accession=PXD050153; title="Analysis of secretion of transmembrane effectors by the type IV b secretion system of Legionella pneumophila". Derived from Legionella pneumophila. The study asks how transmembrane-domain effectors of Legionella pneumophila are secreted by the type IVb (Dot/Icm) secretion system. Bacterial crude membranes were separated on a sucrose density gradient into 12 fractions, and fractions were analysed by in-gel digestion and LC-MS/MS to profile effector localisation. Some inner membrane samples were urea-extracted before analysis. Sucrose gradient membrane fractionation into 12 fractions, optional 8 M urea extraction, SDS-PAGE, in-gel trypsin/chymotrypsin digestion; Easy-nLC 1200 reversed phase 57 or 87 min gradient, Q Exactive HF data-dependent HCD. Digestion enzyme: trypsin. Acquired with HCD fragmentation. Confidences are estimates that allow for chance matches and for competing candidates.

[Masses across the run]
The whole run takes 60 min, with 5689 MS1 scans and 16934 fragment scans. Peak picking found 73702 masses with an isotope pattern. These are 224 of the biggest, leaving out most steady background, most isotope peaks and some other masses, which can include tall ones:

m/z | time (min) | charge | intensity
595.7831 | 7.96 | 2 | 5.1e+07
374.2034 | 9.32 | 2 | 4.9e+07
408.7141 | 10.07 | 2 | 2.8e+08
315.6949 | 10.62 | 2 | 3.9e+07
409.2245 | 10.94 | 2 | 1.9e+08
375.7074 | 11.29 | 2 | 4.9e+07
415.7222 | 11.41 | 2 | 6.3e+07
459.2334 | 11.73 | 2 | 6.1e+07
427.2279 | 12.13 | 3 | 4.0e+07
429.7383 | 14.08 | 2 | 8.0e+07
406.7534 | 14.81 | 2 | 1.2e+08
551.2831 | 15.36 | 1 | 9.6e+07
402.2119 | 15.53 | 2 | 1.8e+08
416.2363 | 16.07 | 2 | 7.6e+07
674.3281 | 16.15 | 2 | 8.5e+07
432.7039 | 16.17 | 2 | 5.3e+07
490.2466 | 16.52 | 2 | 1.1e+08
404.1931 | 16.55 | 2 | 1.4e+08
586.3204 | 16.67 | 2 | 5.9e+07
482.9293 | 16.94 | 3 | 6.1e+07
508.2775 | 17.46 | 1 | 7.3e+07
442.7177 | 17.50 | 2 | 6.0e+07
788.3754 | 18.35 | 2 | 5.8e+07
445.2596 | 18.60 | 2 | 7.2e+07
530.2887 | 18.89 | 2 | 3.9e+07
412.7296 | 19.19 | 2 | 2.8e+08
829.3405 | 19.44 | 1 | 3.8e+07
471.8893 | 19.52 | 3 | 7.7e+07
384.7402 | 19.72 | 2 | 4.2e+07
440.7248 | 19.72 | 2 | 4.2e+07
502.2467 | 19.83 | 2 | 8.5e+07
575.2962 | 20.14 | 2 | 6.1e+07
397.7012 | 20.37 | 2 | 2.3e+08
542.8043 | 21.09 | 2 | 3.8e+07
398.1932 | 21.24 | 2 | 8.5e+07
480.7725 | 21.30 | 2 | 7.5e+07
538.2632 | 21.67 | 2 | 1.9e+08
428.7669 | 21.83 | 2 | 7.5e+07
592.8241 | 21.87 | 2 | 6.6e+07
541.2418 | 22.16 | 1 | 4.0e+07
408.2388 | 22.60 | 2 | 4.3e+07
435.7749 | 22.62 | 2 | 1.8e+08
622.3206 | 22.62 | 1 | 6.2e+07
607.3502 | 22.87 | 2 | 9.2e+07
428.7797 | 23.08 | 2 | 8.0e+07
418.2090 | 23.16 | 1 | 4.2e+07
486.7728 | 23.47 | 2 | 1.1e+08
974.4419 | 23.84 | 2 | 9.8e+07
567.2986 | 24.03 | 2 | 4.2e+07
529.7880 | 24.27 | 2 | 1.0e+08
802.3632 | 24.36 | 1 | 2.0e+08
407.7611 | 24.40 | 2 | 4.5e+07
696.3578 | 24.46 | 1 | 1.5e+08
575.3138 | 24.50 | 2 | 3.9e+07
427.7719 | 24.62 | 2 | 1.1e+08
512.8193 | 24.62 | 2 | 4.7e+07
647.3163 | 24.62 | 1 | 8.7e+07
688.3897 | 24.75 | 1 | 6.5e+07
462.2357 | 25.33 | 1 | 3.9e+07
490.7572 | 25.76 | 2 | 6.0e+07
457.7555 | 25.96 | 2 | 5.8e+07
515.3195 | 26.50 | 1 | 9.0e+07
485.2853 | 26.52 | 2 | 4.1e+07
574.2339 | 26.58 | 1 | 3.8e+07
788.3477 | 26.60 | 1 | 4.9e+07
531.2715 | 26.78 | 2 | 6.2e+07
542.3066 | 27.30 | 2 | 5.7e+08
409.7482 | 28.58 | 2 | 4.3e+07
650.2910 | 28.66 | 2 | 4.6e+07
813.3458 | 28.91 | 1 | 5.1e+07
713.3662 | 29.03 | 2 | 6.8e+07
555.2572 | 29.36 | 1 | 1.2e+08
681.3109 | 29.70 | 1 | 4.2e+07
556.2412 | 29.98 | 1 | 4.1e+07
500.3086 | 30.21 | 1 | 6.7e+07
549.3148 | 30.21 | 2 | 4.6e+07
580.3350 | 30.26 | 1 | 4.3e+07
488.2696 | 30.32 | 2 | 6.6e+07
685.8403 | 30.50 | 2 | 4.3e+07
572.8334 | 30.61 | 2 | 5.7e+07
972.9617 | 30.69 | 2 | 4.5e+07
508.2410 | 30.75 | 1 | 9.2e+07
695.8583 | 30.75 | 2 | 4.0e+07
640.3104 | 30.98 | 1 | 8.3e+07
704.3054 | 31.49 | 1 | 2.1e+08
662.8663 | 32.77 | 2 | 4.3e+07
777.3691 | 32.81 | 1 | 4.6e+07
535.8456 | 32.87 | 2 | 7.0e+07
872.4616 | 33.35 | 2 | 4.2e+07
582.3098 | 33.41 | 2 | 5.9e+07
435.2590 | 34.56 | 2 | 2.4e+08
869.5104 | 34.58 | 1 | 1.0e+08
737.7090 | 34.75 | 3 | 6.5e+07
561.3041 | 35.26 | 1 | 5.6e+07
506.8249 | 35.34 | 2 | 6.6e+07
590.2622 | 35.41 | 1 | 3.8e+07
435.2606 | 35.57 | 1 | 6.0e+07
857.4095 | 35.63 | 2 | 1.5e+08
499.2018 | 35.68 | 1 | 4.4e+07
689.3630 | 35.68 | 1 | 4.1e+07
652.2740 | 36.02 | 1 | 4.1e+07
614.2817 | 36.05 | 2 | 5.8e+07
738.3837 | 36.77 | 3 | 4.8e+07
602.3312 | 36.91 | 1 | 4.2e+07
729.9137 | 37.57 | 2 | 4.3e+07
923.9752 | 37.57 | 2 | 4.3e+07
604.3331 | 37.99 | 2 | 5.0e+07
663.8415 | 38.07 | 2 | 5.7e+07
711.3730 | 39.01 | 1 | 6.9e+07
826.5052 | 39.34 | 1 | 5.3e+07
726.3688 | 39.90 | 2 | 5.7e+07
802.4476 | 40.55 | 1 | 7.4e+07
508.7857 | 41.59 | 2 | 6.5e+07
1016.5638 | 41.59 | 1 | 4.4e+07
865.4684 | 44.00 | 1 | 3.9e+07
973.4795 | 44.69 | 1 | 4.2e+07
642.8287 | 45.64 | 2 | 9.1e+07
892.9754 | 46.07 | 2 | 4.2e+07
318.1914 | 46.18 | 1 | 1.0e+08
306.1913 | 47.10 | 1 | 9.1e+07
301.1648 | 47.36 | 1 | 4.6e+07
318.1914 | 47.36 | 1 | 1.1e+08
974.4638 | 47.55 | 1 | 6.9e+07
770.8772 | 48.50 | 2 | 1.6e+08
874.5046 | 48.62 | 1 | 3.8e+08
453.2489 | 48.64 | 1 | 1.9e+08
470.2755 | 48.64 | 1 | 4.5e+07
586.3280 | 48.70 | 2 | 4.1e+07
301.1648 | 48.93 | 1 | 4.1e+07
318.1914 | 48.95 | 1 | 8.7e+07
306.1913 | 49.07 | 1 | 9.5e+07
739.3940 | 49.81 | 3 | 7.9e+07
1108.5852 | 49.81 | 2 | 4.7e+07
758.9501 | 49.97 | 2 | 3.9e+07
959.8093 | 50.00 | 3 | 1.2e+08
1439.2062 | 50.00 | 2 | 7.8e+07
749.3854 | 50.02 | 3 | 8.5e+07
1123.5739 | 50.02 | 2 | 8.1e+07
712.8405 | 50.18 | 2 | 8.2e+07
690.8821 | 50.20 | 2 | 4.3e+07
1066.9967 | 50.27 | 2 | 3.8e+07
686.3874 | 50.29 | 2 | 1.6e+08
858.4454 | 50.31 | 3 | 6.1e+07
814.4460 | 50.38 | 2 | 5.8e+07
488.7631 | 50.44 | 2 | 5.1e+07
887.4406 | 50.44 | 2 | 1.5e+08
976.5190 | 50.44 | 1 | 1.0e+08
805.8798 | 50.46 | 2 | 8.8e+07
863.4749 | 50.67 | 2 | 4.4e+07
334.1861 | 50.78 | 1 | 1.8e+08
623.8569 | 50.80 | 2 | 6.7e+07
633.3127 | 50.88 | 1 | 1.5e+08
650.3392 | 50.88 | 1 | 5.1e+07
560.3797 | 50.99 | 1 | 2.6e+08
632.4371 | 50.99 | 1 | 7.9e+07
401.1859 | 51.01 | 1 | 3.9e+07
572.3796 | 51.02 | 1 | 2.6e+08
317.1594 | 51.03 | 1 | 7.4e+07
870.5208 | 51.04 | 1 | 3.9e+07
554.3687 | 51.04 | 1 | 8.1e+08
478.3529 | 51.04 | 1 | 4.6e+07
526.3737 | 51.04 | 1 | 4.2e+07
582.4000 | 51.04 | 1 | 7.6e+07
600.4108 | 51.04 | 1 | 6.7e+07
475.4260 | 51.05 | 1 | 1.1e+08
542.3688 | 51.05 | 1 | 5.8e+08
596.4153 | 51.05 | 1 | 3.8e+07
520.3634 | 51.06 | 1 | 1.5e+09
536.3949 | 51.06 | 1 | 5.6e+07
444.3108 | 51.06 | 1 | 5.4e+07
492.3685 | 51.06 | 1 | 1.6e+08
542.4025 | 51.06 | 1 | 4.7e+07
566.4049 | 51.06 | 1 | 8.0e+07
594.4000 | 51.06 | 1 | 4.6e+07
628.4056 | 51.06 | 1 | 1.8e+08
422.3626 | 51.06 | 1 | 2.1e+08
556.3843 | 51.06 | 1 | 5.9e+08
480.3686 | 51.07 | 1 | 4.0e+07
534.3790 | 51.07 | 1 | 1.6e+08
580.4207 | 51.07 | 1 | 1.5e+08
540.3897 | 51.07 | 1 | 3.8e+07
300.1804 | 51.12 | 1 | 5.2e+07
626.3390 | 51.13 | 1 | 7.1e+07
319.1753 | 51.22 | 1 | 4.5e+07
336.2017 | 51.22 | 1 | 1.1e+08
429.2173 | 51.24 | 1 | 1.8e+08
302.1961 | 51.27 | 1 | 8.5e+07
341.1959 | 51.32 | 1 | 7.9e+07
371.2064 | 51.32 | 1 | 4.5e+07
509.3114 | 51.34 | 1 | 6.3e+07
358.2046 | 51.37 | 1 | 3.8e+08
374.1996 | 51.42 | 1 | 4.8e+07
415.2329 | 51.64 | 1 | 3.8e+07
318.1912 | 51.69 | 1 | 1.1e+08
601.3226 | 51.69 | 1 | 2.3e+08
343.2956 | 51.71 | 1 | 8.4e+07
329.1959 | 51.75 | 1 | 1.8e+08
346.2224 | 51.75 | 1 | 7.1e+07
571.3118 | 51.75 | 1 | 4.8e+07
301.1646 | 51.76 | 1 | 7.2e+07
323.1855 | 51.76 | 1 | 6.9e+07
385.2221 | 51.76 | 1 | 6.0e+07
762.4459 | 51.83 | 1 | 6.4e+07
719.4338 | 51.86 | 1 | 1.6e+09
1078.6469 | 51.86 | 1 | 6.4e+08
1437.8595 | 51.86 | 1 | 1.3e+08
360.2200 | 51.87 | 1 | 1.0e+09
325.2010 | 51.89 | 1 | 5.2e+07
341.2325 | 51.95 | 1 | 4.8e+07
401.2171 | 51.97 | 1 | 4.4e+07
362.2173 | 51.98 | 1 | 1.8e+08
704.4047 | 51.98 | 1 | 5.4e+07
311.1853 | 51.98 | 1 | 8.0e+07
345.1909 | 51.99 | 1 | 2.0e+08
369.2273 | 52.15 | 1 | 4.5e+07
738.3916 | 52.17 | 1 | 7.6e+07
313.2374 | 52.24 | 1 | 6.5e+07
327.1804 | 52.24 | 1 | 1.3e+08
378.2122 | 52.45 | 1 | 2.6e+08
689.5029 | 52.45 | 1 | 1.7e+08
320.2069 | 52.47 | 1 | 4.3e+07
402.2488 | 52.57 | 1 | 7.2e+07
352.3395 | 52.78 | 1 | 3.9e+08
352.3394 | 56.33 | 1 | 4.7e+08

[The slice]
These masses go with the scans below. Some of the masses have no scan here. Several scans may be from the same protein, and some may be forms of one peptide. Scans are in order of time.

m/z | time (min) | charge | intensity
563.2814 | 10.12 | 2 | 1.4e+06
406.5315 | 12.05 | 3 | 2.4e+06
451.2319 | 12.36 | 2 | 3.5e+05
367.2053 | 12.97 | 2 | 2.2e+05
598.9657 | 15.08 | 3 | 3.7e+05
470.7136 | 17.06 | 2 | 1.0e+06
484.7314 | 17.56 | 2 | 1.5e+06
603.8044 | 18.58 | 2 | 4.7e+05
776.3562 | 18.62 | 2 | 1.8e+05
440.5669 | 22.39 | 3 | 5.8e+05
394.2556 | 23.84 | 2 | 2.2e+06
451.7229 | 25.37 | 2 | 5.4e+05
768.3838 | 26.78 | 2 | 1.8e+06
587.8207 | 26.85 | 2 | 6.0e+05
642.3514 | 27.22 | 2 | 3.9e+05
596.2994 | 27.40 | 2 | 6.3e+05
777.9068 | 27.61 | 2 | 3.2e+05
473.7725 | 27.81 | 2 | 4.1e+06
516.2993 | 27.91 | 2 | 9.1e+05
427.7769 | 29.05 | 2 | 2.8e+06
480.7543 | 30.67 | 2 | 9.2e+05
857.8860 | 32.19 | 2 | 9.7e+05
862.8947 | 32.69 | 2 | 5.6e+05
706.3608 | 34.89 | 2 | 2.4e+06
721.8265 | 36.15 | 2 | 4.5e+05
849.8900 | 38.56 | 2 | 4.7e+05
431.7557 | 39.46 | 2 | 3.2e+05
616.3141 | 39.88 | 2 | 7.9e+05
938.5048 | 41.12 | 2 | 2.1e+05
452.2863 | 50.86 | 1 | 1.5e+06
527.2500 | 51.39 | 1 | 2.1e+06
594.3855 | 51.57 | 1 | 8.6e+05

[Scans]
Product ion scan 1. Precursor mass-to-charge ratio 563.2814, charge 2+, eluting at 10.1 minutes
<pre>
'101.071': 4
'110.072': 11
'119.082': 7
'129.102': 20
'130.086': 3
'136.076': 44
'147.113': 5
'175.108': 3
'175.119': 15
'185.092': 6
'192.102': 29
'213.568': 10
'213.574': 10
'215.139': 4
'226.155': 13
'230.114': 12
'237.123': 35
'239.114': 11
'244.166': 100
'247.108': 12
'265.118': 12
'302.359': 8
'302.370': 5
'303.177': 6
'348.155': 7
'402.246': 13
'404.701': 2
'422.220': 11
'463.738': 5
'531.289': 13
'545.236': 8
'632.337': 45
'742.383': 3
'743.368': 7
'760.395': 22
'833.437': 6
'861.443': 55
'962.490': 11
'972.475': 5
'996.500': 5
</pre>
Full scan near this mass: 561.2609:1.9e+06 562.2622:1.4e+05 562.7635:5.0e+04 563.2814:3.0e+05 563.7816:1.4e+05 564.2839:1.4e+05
Sequences that fit:
1) YTTQTEVQR (0.99)
Protein: DUF58 domain-containing protein (JBJ86_04010, A0AAN5PI40)
Ions assigned: 101.071 (imm Q); 136.076 (imm Y); 175.119 (y1+); 230.114 (internal-TQ); 237.123 (a2+); 247.108 (b2-H2O+); 265.118 (b2+); 303.177 (y2+); 348.155 (b3-H2O+); 402.246 (y3+); 422.220 (y7-H2O++); 531.289 (y4+); 632.337 (y5+); 742.383 (y6-H2O+); 743.368 (y6-NH3+); 760.395 (y6+); 861.443 (y7+); 962.490 (y8+)

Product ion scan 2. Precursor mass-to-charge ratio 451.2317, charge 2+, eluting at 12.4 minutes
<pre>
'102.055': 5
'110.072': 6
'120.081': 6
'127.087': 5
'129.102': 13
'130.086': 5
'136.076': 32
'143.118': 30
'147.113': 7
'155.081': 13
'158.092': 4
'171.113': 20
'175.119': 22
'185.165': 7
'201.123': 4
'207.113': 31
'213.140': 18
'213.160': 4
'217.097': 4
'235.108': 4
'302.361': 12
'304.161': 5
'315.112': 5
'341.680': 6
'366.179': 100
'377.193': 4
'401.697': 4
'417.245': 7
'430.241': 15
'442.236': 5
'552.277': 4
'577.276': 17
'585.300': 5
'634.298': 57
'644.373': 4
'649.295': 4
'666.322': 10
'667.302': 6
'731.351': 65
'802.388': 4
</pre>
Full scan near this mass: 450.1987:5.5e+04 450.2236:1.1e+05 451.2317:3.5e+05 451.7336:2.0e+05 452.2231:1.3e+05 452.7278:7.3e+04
Sequences that fit:
1) VAPGC[Carbamidomethyl]IER (0.99)
Protein: Asparagine--tRNA ligase (asnS, Q5X300)
Ions assigned: 102.055 (imm E); 127.087 (internal-PG-CO); 143.118 (a2+); 155.081 (internal-PG); 158.092 (y1-NH3+); 171.113 (b2+); 175.119 (y1+); 304.161 (y2+); 315.112 (internal-PGC[Carbamidomethyl]); 366.179 (y6++); 401.697 (y7++); 417.245 (y3+); 577.276 (y4+); 634.298 (y5+); 731.351 (y6+); 802.388 (y7+)

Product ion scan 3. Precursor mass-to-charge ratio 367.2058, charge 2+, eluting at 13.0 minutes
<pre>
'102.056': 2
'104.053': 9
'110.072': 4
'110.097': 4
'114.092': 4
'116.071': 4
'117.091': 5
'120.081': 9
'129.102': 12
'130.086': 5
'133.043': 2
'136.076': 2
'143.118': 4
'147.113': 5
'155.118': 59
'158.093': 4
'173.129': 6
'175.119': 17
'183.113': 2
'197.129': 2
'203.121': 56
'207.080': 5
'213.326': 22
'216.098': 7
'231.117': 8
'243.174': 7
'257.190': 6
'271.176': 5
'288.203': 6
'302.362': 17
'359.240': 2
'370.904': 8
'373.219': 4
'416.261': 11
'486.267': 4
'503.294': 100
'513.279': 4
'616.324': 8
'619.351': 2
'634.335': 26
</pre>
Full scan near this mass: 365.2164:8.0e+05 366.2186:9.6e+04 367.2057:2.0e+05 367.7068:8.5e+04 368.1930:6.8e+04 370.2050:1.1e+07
Sequences that fit:
1) VMSGALR (0.98)
Protein: Peptidoglycan D,D-transpeptidase FtsI (ftsI_1, A0A129GGN6)
Ions assigned: 104.053 (imm M); 158.093 (y1-NH3+); 175.119 (y1+); 203.121 (a2+); 216.098 (internal-SGA); 231.117 (b2+); 271.176 (y2-NH3+); 288.203 (y2+); 359.240 (y3+); 416.261 (y4+); 486.267 (y5-NH3+); 503.294 (y5+); 616.324 (y6-H2O+); 634.335 (y6+)

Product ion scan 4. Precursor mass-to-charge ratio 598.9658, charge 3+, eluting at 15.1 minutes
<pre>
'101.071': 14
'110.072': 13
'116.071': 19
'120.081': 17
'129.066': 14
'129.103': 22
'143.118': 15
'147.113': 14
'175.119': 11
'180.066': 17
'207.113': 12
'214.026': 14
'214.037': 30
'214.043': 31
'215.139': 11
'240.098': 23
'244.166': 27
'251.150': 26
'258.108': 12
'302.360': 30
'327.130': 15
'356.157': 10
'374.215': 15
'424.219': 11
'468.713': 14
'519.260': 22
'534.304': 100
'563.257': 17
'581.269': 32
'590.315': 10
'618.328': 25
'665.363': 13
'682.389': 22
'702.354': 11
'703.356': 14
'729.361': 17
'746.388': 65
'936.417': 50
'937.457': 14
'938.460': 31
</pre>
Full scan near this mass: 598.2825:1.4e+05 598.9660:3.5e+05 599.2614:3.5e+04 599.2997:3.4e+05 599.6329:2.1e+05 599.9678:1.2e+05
Sequences that fit:
1) IHNDTPSNGIQVM[Oxidation]QPK (0.99)
Protein: Peptidoglycan D,D-transpeptidase FtsI (ftsI_1, A0A129GGN6)
Ions assigned: 101.071 (imm Q); 110.072 (imm H); 129.103 (y1-H2O+); 147.113 (y1+); 244.166 (y2+); 251.150 (b2+); 356.157 (internal-PSNG); 468.713 (b9++); 519.260 (y4+); 563.257 (b5-H2O+); 581.269 (b5+); 618.328 (y5+); 682.389 (y6-CH4SO+); 729.361 (y6-NH3+); 746.388 (y6+); 936.417 (b9+)

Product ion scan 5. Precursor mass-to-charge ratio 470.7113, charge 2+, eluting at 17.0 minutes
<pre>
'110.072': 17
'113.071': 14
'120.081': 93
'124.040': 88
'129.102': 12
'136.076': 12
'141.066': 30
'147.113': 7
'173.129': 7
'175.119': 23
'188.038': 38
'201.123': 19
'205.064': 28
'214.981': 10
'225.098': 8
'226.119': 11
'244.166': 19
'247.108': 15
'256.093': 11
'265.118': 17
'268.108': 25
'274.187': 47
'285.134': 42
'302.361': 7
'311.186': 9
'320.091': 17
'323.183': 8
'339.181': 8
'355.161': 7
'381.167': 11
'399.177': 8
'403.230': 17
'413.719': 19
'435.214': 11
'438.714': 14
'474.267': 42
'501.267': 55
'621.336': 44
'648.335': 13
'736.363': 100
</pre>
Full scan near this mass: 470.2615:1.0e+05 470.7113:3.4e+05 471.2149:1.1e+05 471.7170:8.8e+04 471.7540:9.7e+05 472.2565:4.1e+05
Sequences that fit:
1) GM[Oxidation]DFAEVR (0.90)
Protein: DUF58 domain-containing protein (JBJ86_04010, A0AAN5PI40)
Ions assigned: 120.081 (imm F); 141.066 (b2-CH4SO+); 175.119 (y1+); 205.064 (b2+); 256.093 (b3-CH4SO+); 274.187 (y2+); 320.091 (b3+); 403.230 (y3+); 438.714 (prec-CH4SO++); 474.267 (y4+); 621.336 (y5+); 736.363 (y6+)

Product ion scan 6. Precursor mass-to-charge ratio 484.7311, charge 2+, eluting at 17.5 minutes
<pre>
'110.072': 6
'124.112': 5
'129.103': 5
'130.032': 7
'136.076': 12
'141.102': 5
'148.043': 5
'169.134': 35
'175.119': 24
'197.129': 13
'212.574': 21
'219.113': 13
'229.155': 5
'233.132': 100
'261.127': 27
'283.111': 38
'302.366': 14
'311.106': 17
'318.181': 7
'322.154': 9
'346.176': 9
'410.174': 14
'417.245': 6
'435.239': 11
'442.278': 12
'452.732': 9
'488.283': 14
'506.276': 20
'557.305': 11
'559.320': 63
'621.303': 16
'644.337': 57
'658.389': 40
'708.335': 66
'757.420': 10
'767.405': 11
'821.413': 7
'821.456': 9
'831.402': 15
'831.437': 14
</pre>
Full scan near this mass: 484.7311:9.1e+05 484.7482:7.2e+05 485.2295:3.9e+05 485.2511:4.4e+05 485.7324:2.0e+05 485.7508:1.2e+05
Sequences that fit:
1) M[Oxidation]LSDALM[Oxidation]R (0.99)
Protein: DUF58 domain-containing protein (JBJ86_04010, A0AAN5PI40)
Ions assigned: 175.119 (y1+); 197.129 (b2-CH4SO+); 233.132 (a2+); 261.127 (b2+); 322.154 (y2+); 435.239 (y3+); 442.278 (y4-CH4SO+); 452.732 (prec-CH4SO++); 506.276 (y4+); 557.305 (y5-CH4SO+); 621.303 (y5+); 644.337 (y6-CH4SO+); 708.335 (y6+); 757.420 (y7-CH4SO+); 821.413 (y7+)
Likely co-fragmented peptide: M[Oxidation]YVAAIER (2+, m/z 484.75): 311.106 (b2+); 410.174 (b3+); 417.245 (y3+); 488.283 (y4+); 559.320 (y5+); 658.389 (y6+); 821.456 (y7+)

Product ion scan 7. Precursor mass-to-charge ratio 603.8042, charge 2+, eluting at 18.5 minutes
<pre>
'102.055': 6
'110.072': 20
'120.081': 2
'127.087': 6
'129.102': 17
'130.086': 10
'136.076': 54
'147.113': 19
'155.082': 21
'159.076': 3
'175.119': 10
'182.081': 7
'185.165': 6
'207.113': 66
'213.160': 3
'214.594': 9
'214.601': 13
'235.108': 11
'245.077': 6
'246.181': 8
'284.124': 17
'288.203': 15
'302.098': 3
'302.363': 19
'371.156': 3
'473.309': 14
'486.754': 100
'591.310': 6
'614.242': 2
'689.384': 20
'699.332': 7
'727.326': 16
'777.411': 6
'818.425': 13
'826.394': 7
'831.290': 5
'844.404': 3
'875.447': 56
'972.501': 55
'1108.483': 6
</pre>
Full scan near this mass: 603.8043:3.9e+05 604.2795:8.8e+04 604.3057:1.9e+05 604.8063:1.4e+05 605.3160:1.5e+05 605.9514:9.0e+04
Sequences that fit:
1) AYPGESEGGIVK (0.99)
Protein: Peptidoglycan D,D-transpeptidase FtsI (ftsI_1, A0A129GGN6)
Ions assigned: 102.055 (imm E); 127.087 (internal-PG-CO); 129.102 (y1-H2O+); 130.086 (y1-NH3+); 136.076 (imm Y); 147.113 (y1+); 155.082 (internal-PG); 185.165 (internal-IV-CO); 207.113 (a2+); 213.160 (internal-IV); 235.108 (b2+); 246.181 (y2+); 284.124 (internal-PGE); 371.156 (internal-PGES); 473.309 (y5+); 486.754 (y10++); 689.384 (y7+); 818.425 (y8+); 875.447 (y9+); 972.501 (y10+)

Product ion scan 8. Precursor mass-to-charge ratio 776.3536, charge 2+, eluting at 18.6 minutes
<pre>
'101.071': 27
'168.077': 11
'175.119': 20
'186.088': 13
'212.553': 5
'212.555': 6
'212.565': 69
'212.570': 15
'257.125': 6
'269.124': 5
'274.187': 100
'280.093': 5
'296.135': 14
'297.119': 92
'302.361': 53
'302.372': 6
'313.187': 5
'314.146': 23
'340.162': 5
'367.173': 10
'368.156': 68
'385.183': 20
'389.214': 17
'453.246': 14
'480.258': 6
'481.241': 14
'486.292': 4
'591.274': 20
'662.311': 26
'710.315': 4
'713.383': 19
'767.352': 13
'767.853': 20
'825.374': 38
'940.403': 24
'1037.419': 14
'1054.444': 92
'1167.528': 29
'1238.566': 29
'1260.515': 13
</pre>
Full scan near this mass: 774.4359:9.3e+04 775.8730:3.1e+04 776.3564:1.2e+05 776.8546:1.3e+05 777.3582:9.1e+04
Sequences that fit:
1) QGQAINDYASDDVR (0.99)
Protein: Malate dehydrogenase (mdh, Q5ZT13)
Ions assigned: 101.071 (a1+); 168.077 (b2-H2O+); 175.119 (y1+); 186.088 (b2+); 257.125 (internal-GQA); 274.187 (y2+); 296.135 (b3-H2O+); 297.119 (b3-NH3+); 313.187 (internal-QAI); 314.146 (b3+); 367.173 (b4-H2O+); 368.156 (b4-NH3+); 385.183 (b4+); 389.214 (y3+); 480.258 (b5-H2O+); 481.241 (b5-NH3+); 591.274 (y5+); 662.311 (y6+); 710.315 (b7-NH3+); 767.352 (prec-H2O++); 767.853 (prec-H2O++ isotope); 825.374 (y7+); 940.403 (y8+); 1037.419 (y9-NH3+); 1054.444 (y9+); 1167.528 (y10+); 1238.566 (y11+); 1260.515 (b12-H2O+)

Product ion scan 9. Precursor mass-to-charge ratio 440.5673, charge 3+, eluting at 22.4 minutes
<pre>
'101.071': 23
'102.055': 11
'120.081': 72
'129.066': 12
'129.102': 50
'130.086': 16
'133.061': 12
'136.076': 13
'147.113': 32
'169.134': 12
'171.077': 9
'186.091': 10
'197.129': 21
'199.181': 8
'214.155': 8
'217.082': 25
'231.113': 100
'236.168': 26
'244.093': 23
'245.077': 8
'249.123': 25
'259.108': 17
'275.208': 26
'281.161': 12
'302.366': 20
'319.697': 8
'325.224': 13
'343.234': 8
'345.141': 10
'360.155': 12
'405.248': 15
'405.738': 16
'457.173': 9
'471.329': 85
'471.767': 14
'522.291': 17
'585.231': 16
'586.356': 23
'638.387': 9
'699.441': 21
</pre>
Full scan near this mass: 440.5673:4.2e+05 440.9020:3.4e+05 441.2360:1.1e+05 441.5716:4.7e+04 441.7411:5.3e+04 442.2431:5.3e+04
Sequences that fit:
1) EFTDQLDPVKK (0.99)
Protein: Class I SAM-dependent methyltransferase (JBJ86_03265, A0AAN5PEX7)
Ions assigned: 101.071 (imm Q); 102.055 (a1+); 120.081 (imm F); 129.102 (y1-H2O+); 130.086 (y1-NH3+); 147.113 (y1+); 169.134 (internal-PV-CO); 197.129 (internal-PV); 217.082 (internal-TD); 236.168 (y4++); 244.093 (internal-DQ); 249.123 (a2+); 259.108 (b2-H2O+); 275.208 (y2+); 325.224 (internal-PVK); 345.141 (internal-TDQ); 360.155 (b3-H2O+); 405.248 (y7-H2O++); 405.738 (y7-NH3++); 471.329 (y4+); 471.767 (y8++); 522.291 (y9++); 586.356 (y5+); 699.441 (y6+)

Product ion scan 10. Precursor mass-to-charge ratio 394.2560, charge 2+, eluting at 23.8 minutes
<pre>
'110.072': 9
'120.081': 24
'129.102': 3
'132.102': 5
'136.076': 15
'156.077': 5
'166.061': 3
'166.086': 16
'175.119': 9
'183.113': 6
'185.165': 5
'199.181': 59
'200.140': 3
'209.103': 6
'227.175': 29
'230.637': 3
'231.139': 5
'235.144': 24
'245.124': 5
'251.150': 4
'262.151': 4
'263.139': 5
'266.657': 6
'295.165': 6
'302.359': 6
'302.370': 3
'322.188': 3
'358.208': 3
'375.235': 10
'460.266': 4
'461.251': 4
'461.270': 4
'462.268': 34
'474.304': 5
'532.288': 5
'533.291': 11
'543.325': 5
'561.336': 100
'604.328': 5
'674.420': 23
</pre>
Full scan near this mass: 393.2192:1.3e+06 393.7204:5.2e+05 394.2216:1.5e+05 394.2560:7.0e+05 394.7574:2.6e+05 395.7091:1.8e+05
Sequences that fit:
1) ILVSISR (0.99)
Protein: DMT family transporter (JBJ86_11895, A0AAN5PJA4)
Ions assigned: 175.119 (y1+); 199.181 (a2+); 227.175 (b2+); 245.124 (y2-NH3+); 262.151 (y2+); 358.208 (y3-NH3+); 375.235 (y3+); 462.268 (y4+); 543.325 (y5-H2O+); 561.336 (y5+); 674.420 (y6+)

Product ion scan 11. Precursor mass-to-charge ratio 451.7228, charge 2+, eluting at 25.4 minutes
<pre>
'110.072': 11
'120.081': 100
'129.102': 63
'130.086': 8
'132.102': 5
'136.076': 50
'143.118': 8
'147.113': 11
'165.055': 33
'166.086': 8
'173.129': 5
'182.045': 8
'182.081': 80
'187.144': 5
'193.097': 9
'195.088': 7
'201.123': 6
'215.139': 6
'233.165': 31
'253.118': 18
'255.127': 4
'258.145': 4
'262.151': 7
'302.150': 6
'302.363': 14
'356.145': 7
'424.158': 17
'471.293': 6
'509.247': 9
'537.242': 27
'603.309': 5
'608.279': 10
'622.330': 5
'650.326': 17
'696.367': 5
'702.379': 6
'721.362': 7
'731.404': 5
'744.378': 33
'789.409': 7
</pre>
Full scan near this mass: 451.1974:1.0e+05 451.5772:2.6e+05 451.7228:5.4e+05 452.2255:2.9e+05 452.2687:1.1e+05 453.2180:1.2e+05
Sequences that fit:
1) GHNDILAY (0.99)
Protein: DUF58 domain-containing protein (JBJ86_04010, A0AAN5PI40)
Ions assigned: 110.072 (imm H); 136.076 (imm Y); 182.081 (y1+); 195.088 (b2+); 253.118 (y2+); 424.158 (b4+); 509.247 (a5+); 537.242 (b5+); 622.330 (a6+); 650.326 (b6+); 721.362 (b7+)

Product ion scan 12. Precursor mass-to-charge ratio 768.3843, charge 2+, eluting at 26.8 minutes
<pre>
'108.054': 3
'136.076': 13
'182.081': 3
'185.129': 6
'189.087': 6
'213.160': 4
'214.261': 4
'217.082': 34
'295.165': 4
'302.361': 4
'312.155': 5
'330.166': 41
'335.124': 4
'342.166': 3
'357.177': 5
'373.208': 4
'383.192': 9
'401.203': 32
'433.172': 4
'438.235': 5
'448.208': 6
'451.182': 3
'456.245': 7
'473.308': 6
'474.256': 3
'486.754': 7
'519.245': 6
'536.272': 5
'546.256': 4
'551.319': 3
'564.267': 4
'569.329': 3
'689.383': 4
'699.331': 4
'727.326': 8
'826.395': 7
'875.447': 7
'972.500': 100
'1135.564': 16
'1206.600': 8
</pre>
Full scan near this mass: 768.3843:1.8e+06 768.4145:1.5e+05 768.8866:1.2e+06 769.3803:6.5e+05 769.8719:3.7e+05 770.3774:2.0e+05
Against scan 7, the neutral mass is about 329.16 Da heavier. Shared peaks include that scan's y5+, y7+, y9+, y10+ and y10++. Moved by the same mass: scan 7's b2+ to 564.267 (b5+ here).
Sequences that fit:
1) SELAYPGESEGGIVK (0.99)
Protein: Peptidoglycan D,D-transpeptidase FtsI (ftsI_1, A0A129GGN6)
Ions assigned: 136.076 (imm Y); 185.129 (internal-LA); 189.087 (a2+); 213.160 (internal-IV); 217.082 (b2+); 312.155 (b3-H2O+); 330.166 (b3+); 357.177 (internal-EGGI); 373.208 (a4+); 383.192 (b4-H2O+); 401.203 (b4+); 473.308 (y5+); 486.754 (y10++); 536.272 (a5+); 546.256 (b5-H2O+); 564.267 (b5+); 689.383 (y7+); 875.447 (y9+); 972.500 (y10+); 1135.564 (y11+); 1206.600 (y12+)

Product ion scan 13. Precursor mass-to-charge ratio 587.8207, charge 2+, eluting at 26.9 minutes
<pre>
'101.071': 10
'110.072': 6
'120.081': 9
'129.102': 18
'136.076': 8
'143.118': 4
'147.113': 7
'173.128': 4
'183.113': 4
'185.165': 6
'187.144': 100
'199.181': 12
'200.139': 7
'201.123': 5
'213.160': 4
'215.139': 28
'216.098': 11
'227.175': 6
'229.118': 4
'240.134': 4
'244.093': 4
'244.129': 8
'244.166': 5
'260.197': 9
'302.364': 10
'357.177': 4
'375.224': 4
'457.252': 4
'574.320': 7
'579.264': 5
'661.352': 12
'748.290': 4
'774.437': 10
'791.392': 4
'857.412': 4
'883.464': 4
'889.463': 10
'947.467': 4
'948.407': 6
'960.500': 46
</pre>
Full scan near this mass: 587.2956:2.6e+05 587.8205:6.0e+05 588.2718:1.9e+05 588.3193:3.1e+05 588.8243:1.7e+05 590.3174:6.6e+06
Sequences that fit:
1) TIADLSAQDLK (0.99)
Protein: NAD-dependent ubiquitin ligase (JBJ86_15575, A0AAN5PKN9)
Ions assigned: 101.071 (imm Q); 129.102 (y1-H2O+); 147.113 (y1+); 173.128 (internal-LS-CO); 183.113 (internal-LS-H2O); 187.144 (a2+); 201.123 (internal-LS); 215.139 (b2+); 216.098 (internal-QD-CO); 229.118 (internal-DL); 244.093 (internal-QD); 260.197 (y2+); 357.177 (internal-QDL); 375.224 (y3+); 574.320 (y5+); 661.352 (y6+); 774.437 (y7+); 889.463 (y8+); 960.500 (y9+)

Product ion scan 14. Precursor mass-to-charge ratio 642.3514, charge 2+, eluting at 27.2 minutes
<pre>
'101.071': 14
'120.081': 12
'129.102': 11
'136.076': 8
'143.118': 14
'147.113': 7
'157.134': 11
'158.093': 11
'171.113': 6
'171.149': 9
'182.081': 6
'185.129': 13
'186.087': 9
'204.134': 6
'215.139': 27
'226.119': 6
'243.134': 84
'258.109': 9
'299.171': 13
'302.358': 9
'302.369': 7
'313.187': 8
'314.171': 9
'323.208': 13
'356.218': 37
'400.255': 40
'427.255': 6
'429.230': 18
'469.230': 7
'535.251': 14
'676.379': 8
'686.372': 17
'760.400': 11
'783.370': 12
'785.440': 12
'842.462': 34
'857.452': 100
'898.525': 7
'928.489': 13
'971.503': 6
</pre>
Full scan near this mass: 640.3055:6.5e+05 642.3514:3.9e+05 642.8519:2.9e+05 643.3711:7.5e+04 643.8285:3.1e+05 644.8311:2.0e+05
Sequences that fit:
1) IELAPPKPQQY (0.99)
Protein: DUF58 domain-containing protein (JBJ86_04010, A0AAN5PI40)
Ions assigned: 101.071 (imm Q); 136.076 (imm Y); 157.134 (internal-LA-CO); 182.081 (y1+); 185.129 (internal-LA); 215.139 (a2+); 226.119 (internal-PQ); 243.134 (b2+); 314.171 (internal-ELA); 323.208 (internal-PPK); 356.218 (b3+); 427.255 (b4+); 429.230 (y7++); 535.251 (y4+); 676.379 (internal-PPKPQQ); 760.400 (y6+); 857.452 (y7+); 928.489 (y8+)

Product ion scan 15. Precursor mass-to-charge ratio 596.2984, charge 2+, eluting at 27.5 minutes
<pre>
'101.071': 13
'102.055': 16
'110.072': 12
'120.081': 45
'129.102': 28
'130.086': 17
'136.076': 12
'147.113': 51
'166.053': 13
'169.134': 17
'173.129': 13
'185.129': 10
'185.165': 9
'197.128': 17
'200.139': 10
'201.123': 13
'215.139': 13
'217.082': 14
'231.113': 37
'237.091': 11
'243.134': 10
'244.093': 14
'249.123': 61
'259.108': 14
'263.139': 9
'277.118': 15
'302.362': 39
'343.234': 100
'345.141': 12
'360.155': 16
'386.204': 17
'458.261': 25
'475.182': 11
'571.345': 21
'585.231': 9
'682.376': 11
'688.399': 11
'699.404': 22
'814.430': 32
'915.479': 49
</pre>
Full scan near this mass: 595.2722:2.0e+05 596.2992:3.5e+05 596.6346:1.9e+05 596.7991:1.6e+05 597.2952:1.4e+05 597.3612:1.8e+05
Against scan 9, the neutral mass is about 128.10 Da lighter. The peaks in common include that scan's y1+. Shifted by that mass: that scan's y4+ to 343.234 (y3+ here), y5+ to 458.261 (y4+ here), y6+ to 571.345 (y5+ here).
Sequences that fit:
1) EFTDQLDPVK (0.99)
Protein: Class I SAM-dependent methyltransferase (JBJ86_03265, A0AAN5PEX7)
Ions assigned: 101.071 (imm Q); 102.055 (a1+); 120.081 (imm F); 129.102 (y1-H2O+); 130.086 (y1-NH3+); 147.113 (y1+); 169.134 (internal-PV-CO); 197.128 (internal-PV); 217.082 (internal-TD); 244.093 (internal-DQ); 249.123 (a2+); 259.108 (b2-H2O+); 277.118 (b2+); 343.234 (y3+); 345.141 (internal-TDQ); 360.155 (b3-H2O+); 458.261 (y4+); 475.182 (b4-H2O+); 571.345 (y5+); 682.376 (y6-NH3+); 699.404 (y6+); 814.430 (y7+); 915.479 (y8+)

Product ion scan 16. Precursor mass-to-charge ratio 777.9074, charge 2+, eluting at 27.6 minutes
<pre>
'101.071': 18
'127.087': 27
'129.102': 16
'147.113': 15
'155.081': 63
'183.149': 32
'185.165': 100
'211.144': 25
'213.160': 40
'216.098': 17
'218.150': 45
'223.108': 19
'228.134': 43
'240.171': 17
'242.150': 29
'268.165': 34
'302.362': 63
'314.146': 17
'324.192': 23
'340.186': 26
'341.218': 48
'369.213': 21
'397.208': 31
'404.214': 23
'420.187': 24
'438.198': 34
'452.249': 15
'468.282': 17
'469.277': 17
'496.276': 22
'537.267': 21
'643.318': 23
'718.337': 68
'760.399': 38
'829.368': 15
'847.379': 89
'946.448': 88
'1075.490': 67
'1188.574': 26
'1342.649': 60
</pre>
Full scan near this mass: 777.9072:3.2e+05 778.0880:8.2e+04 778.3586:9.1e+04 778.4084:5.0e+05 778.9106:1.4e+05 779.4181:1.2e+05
Sequences that fit:
1) IVGPLEVEGQEADAK (0.99)
Protein: NAD-dependent ubiquitin ligase (JBJ86_15575, A0AAN5PKN9)
Ions assigned: 101.071 (imm Q); 127.087 (internal-GP-CO); 129.102 (y1-H2O+); 147.113 (y1+); 155.081 (internal-GP); 183.149 (internal-PL-CO); 185.165 (a2+); 211.144 (internal-PL); 213.160 (b2+); 218.150 (y2+); 268.165 (internal-GPL); 340.186 (internal-PLE); 397.208 (internal-GPLE); 404.214 (y4+); 643.318 (y12++); 718.337 (y7+); 829.368 (y8-H2O+); 847.379 (y8+); 946.448 (y9+); 1075.490 (y10+); 1188.574 (y11+); 1342.649 (y13+)

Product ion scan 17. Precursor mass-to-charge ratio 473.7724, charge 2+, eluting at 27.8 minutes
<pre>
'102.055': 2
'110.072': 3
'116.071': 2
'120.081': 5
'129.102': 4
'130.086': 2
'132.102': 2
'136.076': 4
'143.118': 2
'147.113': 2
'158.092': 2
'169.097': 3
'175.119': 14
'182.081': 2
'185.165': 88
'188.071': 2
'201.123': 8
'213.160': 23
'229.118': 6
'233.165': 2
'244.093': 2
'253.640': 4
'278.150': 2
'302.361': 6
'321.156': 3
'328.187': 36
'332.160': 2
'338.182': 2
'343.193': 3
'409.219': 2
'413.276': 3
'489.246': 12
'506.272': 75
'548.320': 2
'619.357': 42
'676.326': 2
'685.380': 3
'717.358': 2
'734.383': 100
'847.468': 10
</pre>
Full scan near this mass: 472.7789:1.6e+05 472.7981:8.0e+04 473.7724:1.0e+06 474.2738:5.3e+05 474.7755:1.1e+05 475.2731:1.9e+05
Sequences that fit:
1) VIDIPAYR (0.99)
Protein: Peptidoglycan D,D-transpeptidase FtsI (ftsI_1, A0A129GGN6)
Ions assigned: 136.076 (imm Y); 158.092 (y1-NH3+); 169.097 (internal-PA); 175.119 (y1+); 185.165 (a2+); 201.123 (internal-ID-CO); 213.160 (b2+); 229.118 (internal-ID); 253.640 (y4++); 321.156 (y2-NH3+); 328.187 (b3+); 332.160 (internal-PAY); 338.182 (y2+); 409.219 (y3+); 489.246 (y4-NH3+); 506.272 (y4+); 619.357 (y5+); 717.358 (y6-NH3+); 734.383 (y6+); 847.468 (y7+)

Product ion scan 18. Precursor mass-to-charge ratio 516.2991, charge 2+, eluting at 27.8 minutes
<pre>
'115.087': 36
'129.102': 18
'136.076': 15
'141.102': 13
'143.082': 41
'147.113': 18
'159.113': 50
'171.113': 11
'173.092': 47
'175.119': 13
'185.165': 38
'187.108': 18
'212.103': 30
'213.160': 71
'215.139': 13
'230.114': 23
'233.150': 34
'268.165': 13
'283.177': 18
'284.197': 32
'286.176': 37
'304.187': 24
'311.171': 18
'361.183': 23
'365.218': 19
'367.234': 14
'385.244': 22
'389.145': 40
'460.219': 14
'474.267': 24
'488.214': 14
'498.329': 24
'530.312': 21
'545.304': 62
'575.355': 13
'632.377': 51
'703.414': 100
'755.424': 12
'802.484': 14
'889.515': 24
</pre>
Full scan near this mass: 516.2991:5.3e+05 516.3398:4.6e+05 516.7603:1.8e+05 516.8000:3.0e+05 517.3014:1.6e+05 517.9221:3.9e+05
Sequences that fit:
1) AASVAGPLFAK (0.99)
Protein: Peptidoglycan D,D-transpeptidase FtsI (ftsI_1, A0A129GGN6)
Ions assigned: 115.087 (a2+); 129.102 (y1-H2O+); 143.082 (b2+); 147.113 (y1+); 212.103 (b3-H2O+); 230.114 (b3+); 268.165 (internal-GPL); 311.171 (b4-H2O+); 365.218 (y3+); 575.355 (y5+); 632.377 (y6+); 703.414 (y7+); 802.484 (y8+); 889.515 (y9+)

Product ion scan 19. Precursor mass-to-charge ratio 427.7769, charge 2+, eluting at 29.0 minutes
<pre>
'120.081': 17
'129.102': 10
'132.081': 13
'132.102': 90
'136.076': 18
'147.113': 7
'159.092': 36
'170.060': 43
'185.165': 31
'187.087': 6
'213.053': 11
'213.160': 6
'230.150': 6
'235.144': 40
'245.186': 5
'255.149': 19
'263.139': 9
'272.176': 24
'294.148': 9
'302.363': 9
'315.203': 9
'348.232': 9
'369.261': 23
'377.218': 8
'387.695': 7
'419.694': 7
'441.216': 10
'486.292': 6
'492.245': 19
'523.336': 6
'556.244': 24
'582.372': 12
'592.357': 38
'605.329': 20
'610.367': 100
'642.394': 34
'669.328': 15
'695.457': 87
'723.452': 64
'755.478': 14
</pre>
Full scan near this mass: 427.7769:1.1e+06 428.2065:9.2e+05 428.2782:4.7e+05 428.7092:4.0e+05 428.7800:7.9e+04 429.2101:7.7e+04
Sequences that fit:
1) VIRPGSIL (0.99)
Protein: DUF58 domain-containing protein (JBJ86_04010, A0AAN5PI40)
Ions assigned: 132.102 (y1+); 185.165 (a2+); 213.160 (b2+); 245.186 (y2+); 369.261 (b3+); 486.292 (y5+); 523.336 (b5+); 582.372 (a6+); 592.357 (b6-H2O+); 610.367 (b6+); 642.394 (y6+); 695.457 (a7+); 723.452 (b7+); 755.478 (y7+)

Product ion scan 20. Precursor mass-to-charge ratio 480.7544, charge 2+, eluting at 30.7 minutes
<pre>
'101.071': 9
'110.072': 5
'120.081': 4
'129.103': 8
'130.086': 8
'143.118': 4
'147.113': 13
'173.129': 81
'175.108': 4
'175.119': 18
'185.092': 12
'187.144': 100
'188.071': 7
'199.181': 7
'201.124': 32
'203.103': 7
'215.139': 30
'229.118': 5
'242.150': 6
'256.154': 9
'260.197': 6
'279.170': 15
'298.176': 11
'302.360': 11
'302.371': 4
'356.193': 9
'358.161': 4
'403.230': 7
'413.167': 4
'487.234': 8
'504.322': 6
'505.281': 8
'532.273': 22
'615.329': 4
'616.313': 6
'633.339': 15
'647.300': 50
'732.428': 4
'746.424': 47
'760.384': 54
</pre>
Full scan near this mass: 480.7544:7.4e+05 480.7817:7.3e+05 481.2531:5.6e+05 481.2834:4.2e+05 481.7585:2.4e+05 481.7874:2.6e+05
Sequences that fit:
1) SLIDEIDR (0.99)
Protein: Class I SAM-dependent methyltransferase (JBJ86_03265, A0AAN5PEX7)
Ions assigned: 173.129 (a2+); 175.119 (y1+); 201.124 (b2+); 358.161 (internal-IDE); 403.230 (y3+); 532.273 (y4+); 647.300 (y5+); 760.384 (y6+)

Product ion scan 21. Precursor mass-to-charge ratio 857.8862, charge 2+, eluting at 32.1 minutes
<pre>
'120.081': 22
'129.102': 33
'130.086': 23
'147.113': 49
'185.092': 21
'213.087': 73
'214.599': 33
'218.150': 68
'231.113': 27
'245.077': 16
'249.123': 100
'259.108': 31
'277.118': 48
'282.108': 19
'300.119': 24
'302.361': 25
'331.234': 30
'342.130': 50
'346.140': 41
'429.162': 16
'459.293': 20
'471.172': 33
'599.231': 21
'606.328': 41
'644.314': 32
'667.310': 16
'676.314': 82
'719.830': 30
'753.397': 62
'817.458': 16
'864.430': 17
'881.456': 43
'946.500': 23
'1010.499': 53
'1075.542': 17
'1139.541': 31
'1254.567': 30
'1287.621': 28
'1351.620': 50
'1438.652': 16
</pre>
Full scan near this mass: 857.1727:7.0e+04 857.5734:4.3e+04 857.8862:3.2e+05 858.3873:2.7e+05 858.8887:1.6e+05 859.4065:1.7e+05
Sequences that fit:
1) EFSPDEEQFM[Oxidation]QLAK (0.99)
Protein: Peptidoglycan D,D-transpeptidase FtsI (ftsI_1, A0A129GGN6)
Ions assigned: 120.081 (imm F); 129.102 (y1-H2O+); 130.086 (y1-NH3+); 147.113 (y1+); 185.092 (internal-SP); 213.087 (internal-PD); 218.150 (y2+); 245.077 (internal-DE); 249.123 (a2+); 259.108 (b2-H2O+); 277.118 (b2+); 282.108 (internal-SPD-H2O); 300.119 (internal-SPD); 331.234 (y3+); 342.130 (internal-PDE); 346.140 (b3-H2O+); 429.162 (internal-SPDE); 459.293 (y4+); 471.172 (internal-PDEE); 599.231 (internal-PDEEQ); 606.328 (y5+); 644.314 (y11-CH4SO++); 667.310 (y11-H2O++); 676.314 (y11++); 719.830 (y12++); 753.397 (y6+); 817.458 (y7-CH4SO+); 864.430 (y7-NH3+); 881.456 (y7+); 946.500 (y8-CH4SO+); 1010.499 (y8+); 1075.542 (y9-CH4SO+); 1139.541 (y9+); 1254.567 (y10+); 1287.621 (y11-CH4SO+); 1351.620 (y11+); 1438.652 (y12+)

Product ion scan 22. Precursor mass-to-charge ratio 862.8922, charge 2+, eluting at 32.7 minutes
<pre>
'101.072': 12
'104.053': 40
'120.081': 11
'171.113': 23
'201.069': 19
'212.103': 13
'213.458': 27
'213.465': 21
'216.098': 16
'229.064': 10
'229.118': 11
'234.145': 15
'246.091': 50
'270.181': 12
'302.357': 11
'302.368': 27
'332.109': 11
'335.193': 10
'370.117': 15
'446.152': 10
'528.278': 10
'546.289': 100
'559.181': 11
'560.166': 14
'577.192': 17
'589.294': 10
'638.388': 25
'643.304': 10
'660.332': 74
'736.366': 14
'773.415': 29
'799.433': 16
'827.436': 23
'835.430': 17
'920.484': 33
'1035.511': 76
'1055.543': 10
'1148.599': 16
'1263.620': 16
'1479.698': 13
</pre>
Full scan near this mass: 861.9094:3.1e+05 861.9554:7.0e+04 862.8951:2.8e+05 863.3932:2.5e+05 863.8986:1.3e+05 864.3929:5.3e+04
Sequences that fit:
1) MNTDDIDFINPNTSK (0.99)
Protein: Transmembrane protein (JBJ86_12135, A0AAN5PI78)
Ions assigned: 104.053 (imm M); 120.081 (imm F); 212.103 (internal-NP); 216.098 (internal-NT); 229.064 (b2-NH3+); 229.118 (internal-DI); 234.145 (y2+); 246.091 (b2+); 332.109 (internal-TDD); 335.193 (y3+); 446.152 (internal-NTDD); 528.278 (y5-H2O+); 546.289 (y5+); 559.181 (b5-H2O+); 560.166 (b5-NH3+); 577.192 (b5+); 643.304 (y6-NH3+); 660.332 (y6+); 773.415 (y7+); 920.484 (y8+); 1035.511 (y9+); 1148.599 (y10+); 1263.620 (y11+); 1479.698 (y13+)

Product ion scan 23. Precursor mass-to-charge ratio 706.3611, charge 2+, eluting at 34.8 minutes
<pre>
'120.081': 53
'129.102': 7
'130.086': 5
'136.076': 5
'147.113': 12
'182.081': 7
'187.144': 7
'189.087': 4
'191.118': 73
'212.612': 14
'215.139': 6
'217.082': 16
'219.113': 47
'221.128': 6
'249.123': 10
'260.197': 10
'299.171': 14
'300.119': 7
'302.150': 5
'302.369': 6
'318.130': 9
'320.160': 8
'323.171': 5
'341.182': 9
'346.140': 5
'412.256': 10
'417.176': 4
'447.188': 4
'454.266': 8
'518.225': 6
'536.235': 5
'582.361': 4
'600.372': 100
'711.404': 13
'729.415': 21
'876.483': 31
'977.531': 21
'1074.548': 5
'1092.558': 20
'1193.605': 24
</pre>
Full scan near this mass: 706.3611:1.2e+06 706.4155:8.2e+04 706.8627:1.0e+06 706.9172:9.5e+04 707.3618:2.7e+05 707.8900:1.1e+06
Sequences that fit:
1) AFTDTFEPGSVIK (0.99)
Protein: Peptidoglycan D,D-transpeptidase FtsI (ftsI_1, A0A129GGN6)
Ions assigned: 120.081 (imm F); 129.102 (y1-H2O+); 130.086 (y1-NH3+); 147.113 (y1+); 189.087 (internal-TD-CO); 191.118 (a2+); 217.082 (internal-TD); 219.113 (b2+); 221.128 (internal-FT-CO); 249.123 (internal-FT); 260.197 (y2+); 300.119 (internal-TDT-H2O); 302.150 (b3-H2O+); 318.130 (internal-TDT); 320.160 (b3+); 341.182 (internal-PGSV); 417.176 (b4-H2O+); 454.266 (internal-PGSVI); 518.225 (b5-H2O+); 536.235 (b5+); 582.361 (y6-H2O+); 600.372 (y6+); 711.404 (y7-H2O+); 729.415 (y7+); 876.483 (y8+); 977.531 (y9+); 1074.548 (y10-H2O+); 1092.558 (y10+); 1193.605 (y11+)

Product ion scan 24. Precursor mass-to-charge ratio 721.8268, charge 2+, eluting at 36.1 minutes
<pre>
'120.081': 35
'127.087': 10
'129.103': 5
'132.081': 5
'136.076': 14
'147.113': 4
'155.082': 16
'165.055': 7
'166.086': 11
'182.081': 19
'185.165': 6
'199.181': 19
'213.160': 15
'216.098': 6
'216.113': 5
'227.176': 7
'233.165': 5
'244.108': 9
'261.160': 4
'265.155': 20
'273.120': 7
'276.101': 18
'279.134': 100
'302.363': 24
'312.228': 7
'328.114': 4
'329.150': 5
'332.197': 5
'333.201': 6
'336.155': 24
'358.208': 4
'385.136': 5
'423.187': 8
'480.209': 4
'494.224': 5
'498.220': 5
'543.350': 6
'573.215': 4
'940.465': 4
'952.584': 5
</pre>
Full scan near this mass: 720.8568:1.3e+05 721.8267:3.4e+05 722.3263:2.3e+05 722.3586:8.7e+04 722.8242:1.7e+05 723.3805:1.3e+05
Sequences that fit: unassigned

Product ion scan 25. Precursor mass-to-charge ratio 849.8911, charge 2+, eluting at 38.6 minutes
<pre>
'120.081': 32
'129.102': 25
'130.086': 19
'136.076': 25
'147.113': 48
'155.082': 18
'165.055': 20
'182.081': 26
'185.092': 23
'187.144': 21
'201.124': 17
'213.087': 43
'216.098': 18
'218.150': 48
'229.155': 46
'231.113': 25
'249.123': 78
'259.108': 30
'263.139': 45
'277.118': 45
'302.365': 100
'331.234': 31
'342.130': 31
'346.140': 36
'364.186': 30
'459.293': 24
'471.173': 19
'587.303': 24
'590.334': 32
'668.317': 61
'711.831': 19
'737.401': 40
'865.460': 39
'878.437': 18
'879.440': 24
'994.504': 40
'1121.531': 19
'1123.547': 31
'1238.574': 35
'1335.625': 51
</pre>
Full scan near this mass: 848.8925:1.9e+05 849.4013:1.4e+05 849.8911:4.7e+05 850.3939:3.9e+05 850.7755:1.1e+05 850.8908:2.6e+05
Compared with scan 21, the neutral mass is about 15.99 Da lighter. The peaks in common include that scan's b2+, y1+, y2+, y3+ and y4+. Moved by the same mass: scan 21's y5+ to 590.334, y6+ to 737.401, y7+ to 865.460, y8+ to 994.504, y9+ to 1123.547.
Sequences that fit:
1) EFSPDEEQFMQLAK (0.99)
Protein: Peptidoglycan D,D-transpeptidase FtsI (ftsI_1, A0A129GGN6)
Ions assigned: 120.081 (imm F); 129.102 (y1-H2O+); 130.086 (y1-NH3+); 147.113 (y1+); 185.092 (internal-SP); 201.124 (y2-NH3+); 213.087 (internal-PD); 218.150 (y2+); 249.123 (a2+); 259.108 (b2-H2O+); 277.118 (b2+); 331.234 (y3+); 342.130 (internal-PDE); 346.140 (b3-H2O+); 459.293 (y4+); 471.173 (internal-PDEE); 590.334 (y5+); 668.317 (y11++); 711.831 (y12++); 737.401 (y6+); 865.460 (y7+); 994.504 (y8+); 1123.547 (y9+); 1238.574 (y10+); 1335.625 (y11+)

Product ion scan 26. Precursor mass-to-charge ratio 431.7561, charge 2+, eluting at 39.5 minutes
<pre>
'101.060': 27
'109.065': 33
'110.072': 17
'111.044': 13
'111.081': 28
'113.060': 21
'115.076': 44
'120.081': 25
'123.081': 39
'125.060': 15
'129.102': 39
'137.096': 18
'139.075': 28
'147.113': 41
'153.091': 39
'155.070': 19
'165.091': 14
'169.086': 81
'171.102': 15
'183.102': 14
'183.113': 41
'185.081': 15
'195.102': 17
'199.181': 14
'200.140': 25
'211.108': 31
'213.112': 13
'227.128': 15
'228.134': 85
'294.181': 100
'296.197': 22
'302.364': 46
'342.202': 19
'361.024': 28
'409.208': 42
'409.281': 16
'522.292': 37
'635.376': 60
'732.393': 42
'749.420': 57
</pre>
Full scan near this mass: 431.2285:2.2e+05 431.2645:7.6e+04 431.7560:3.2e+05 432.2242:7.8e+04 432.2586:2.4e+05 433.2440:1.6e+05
Sequences that fit:
1) LNLLDFK (0.99)
Protein: Class I SAM-dependent methyltransferase (JBJ86_03265, A0AAN5PEX7)
Ions assigned: 120.081 (imm F); 129.102 (y1-H2O+); 147.113 (y1+); 200.140 (a2+); 211.108 (b2-NH3+); 228.134 (b2+); 294.181 (y2+); 342.202 (internal-LLD); 409.208 (y3+); 522.292 (y4+); 635.376 (y5+); 732.393 (y6-NH3+); 749.420 (y6+)

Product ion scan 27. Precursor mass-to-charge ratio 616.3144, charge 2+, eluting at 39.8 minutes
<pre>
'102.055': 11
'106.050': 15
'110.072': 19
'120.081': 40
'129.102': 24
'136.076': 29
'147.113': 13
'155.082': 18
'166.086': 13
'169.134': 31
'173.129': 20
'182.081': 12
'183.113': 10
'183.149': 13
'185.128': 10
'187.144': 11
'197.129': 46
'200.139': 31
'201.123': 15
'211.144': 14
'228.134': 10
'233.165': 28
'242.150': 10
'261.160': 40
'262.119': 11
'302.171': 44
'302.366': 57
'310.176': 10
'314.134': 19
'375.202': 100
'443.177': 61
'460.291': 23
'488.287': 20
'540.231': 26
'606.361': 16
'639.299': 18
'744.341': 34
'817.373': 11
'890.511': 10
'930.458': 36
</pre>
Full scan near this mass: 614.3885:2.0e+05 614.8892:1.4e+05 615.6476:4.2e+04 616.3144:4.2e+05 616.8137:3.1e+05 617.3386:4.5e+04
Sequences that fit:
1) LFNIPTDEPVS (0.75)
2) something else (0.25)
Protein: Peptidoglycan D,D-transpeptidase FtsI (ftsI_1, A0A129GGN6), if the peptide is right
Ions assigned: 102.055 (imm E); 106.050 (y1+); 120.081 (imm F); 233.165 (a2+); 261.160 (b2+); 302.171 (y3+); 314.134 (internal-PTD); 375.202 (b3+); 443.177 (internal-PTDE); 460.291 (a4+); 488.287 (b4+); 540.231 (internal-PTDEP); 639.299 (internal-PTDEPV); 744.341 (y7+); 930.458 (b8+)

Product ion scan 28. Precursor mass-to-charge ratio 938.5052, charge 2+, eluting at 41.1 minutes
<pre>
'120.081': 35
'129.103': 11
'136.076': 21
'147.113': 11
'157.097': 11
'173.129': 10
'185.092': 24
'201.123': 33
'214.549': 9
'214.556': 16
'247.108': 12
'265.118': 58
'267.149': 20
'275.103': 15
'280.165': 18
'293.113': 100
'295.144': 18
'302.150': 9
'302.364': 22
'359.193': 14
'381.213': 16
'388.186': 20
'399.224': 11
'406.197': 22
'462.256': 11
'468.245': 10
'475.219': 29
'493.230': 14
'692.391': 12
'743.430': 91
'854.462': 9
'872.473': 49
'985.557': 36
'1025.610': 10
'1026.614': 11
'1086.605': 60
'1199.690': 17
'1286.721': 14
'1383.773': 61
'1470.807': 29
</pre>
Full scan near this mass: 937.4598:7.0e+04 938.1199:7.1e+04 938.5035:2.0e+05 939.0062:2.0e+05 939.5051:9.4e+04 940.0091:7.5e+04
Sequences that fit:
1) EYISPSLTIEPAIESVK (0.99)
Protein: Class I SAM-dependent methyltransferase (JBJ86_03265, A0AAN5PEX7)
Ions assigned: 129.103 (y1-H2O+); 136.076 (imm Y); 147.113 (y1+); 157.097 (internal-SP-CO); 173.129 (internal-IS-CO); 185.092 (internal-SP); 201.123 (internal-IS); 265.118 (a2+); 275.103 (b2-H2O+); 293.113 (b2+); 388.186 (b3-H2O+); 399.224 (internal-PSLT); 406.197 (b3+); 462.256 (y4+); 475.219 (b4-H2O+); 493.230 (b4+); 692.391 (y13++); 743.430 (y7+); 854.462 (y8-H2O+); 872.473 (y8+); 985.557 (y9+); 1086.605 (y10+); 1199.690 (y11+); 1286.721 (y12+); 1383.773 (y13+); 1470.807 (y14+)

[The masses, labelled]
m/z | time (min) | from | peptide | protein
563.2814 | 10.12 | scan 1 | YTTQTEVQR | DUF58 domain-containing protein (A0AAN5PI40)
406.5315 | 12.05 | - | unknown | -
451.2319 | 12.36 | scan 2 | VAPGC[Carbamidomethyl]IER | asnS
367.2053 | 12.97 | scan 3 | VMSGALR | Peptidoglycan D,D-transpeptidase FtsI (A0A129GGN6)
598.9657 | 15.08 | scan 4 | IHNDTPSNGIQVM[Oxidation]QPK | Peptidoglycan D,D-transpeptidase FtsI (A0A129GGN6)
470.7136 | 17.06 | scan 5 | GM[Oxidation]DFAEVR | DUF58 domain-containing protein (A0AAN5PI40)
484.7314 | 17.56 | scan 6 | M[Oxidation]LSDALM[Oxidation]R | DUF58 domain-containing protein (A0AAN5PI40)
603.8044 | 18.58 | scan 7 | AYPGESEGGIVK | Peptidoglycan D,D-transpeptidase FtsI (A0A129GGN6)
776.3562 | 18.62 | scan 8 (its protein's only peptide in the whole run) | QGQAINDYASDDVR | mdh (rests on one peptide)
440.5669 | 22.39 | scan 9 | EFTDQLDPVKK | Class I SAM-dependent methyltransferase (A0AAN5PEX7)
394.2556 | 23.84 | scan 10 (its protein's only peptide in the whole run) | ILVSISR | DMT family transporter (A0AAN5PJA4) (rests on one peptide)
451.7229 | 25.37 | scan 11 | GHNDILAY | DUF58 domain-containing protein (A0AAN5PI40)
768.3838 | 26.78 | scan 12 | SELAYPGESEGGIVK | Peptidoglycan D,D-transpeptidase FtsI (A0A129GGN6)
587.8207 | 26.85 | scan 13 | TIADLSAQDLK | NAD-dependent ubiquitin ligase (A0AAN5PKN9)
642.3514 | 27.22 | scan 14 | IELAPPKPQQY | DUF58 domain-containing protein (A0AAN5PI40)
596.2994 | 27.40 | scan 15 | EFTDQLDPVK | Class I SAM-dependent methyltransferase (A0AAN5PEX7)
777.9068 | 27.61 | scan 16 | IVGPLEVEGQEADAK | NAD-dependent ubiquitin ligase (A0AAN5PKN9)
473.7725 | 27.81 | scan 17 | VIDIPAYR | Peptidoglycan D,D-transpeptidase FtsI (A0A129GGN6)
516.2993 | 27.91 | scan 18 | AASVAGPLFAK | Peptidoglycan D,D-transpeptidase FtsI (A0A129GGN6)
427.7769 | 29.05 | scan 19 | VIRPGSIL | DUF58 domain-containing protein (A0AAN5PI40)
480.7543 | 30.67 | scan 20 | SLIDEIDR | Class I SAM-dependent methyltransferase (A0AAN5PEX7)
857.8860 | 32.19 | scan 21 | EFSPDEEQFM[Oxidation]QLAK | Peptidoglycan D,D-transpeptidase FtsI (A0A129GGN6)
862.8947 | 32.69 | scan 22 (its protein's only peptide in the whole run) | MNTDDIDFINPNTSK | Transmembrane protein (A0AAN5PI78) (rests on one peptide)
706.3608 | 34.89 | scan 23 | AFTDTFEPGSVIK | Peptidoglycan D,D-transpeptidase FtsI (A0A129GGN6)
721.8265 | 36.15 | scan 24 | unknown | -
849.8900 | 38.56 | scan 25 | EFSPDEEQFMQLAK | Peptidoglycan D,D-transpeptidase FtsI (A0A129GGN6)
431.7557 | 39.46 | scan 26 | LNLLDFK | Class I SAM-dependent methyltransferase (A0AAN5PEX7)
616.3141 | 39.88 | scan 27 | LFNIPTDEPVS (uncertain) | Peptidoglycan D,D-transpeptidase FtsI (A0A129GGN6), if the peptide is right
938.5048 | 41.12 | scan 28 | EYISPSLTIEPAIESVK | Class I SAM-dependent methyltransferase (A0AAN5PEX7)
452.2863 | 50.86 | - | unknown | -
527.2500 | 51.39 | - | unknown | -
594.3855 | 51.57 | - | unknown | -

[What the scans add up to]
- Scans 1, 5, 6, 11, 14 and 19: 6 peptides of DUF58 domain-containing protein (JBJ86_04010, A0AAN5PI40). These scans cover residues 44-51, 159-167, 173-180, 184-191, 213-220 and 226-236 of its 303 residues.
- Scans 3, 4, 7, 12, 17, 18, 21, 23 and 25: 8 peptides of Peptidoglycan D,D-transpeptidase FtsI (ftsI_1, A0A129GGN6). These scans cover residues 50-57, 83-96, 280-292, 373-387, 431-446 and 525-542 of its 553 residues. Scan 27 may belong here too.
- Scans 9, 15, 20, 26 and 28: 5 peptides of Class I SAM-dependent methyltransferase (JBJ86_03265, A0AAN5PEX7). These scans cover residues 28-38, 57-63, 110-117 and 219-235 of its 247 residues.
- Scans 13 and 16: 2 peptides of NAD-dependent ubiquitin ligase (JBJ86_15575, A0AAN5PKN9). These scans cover residues 100-110 and 268-282 of its 373 residues.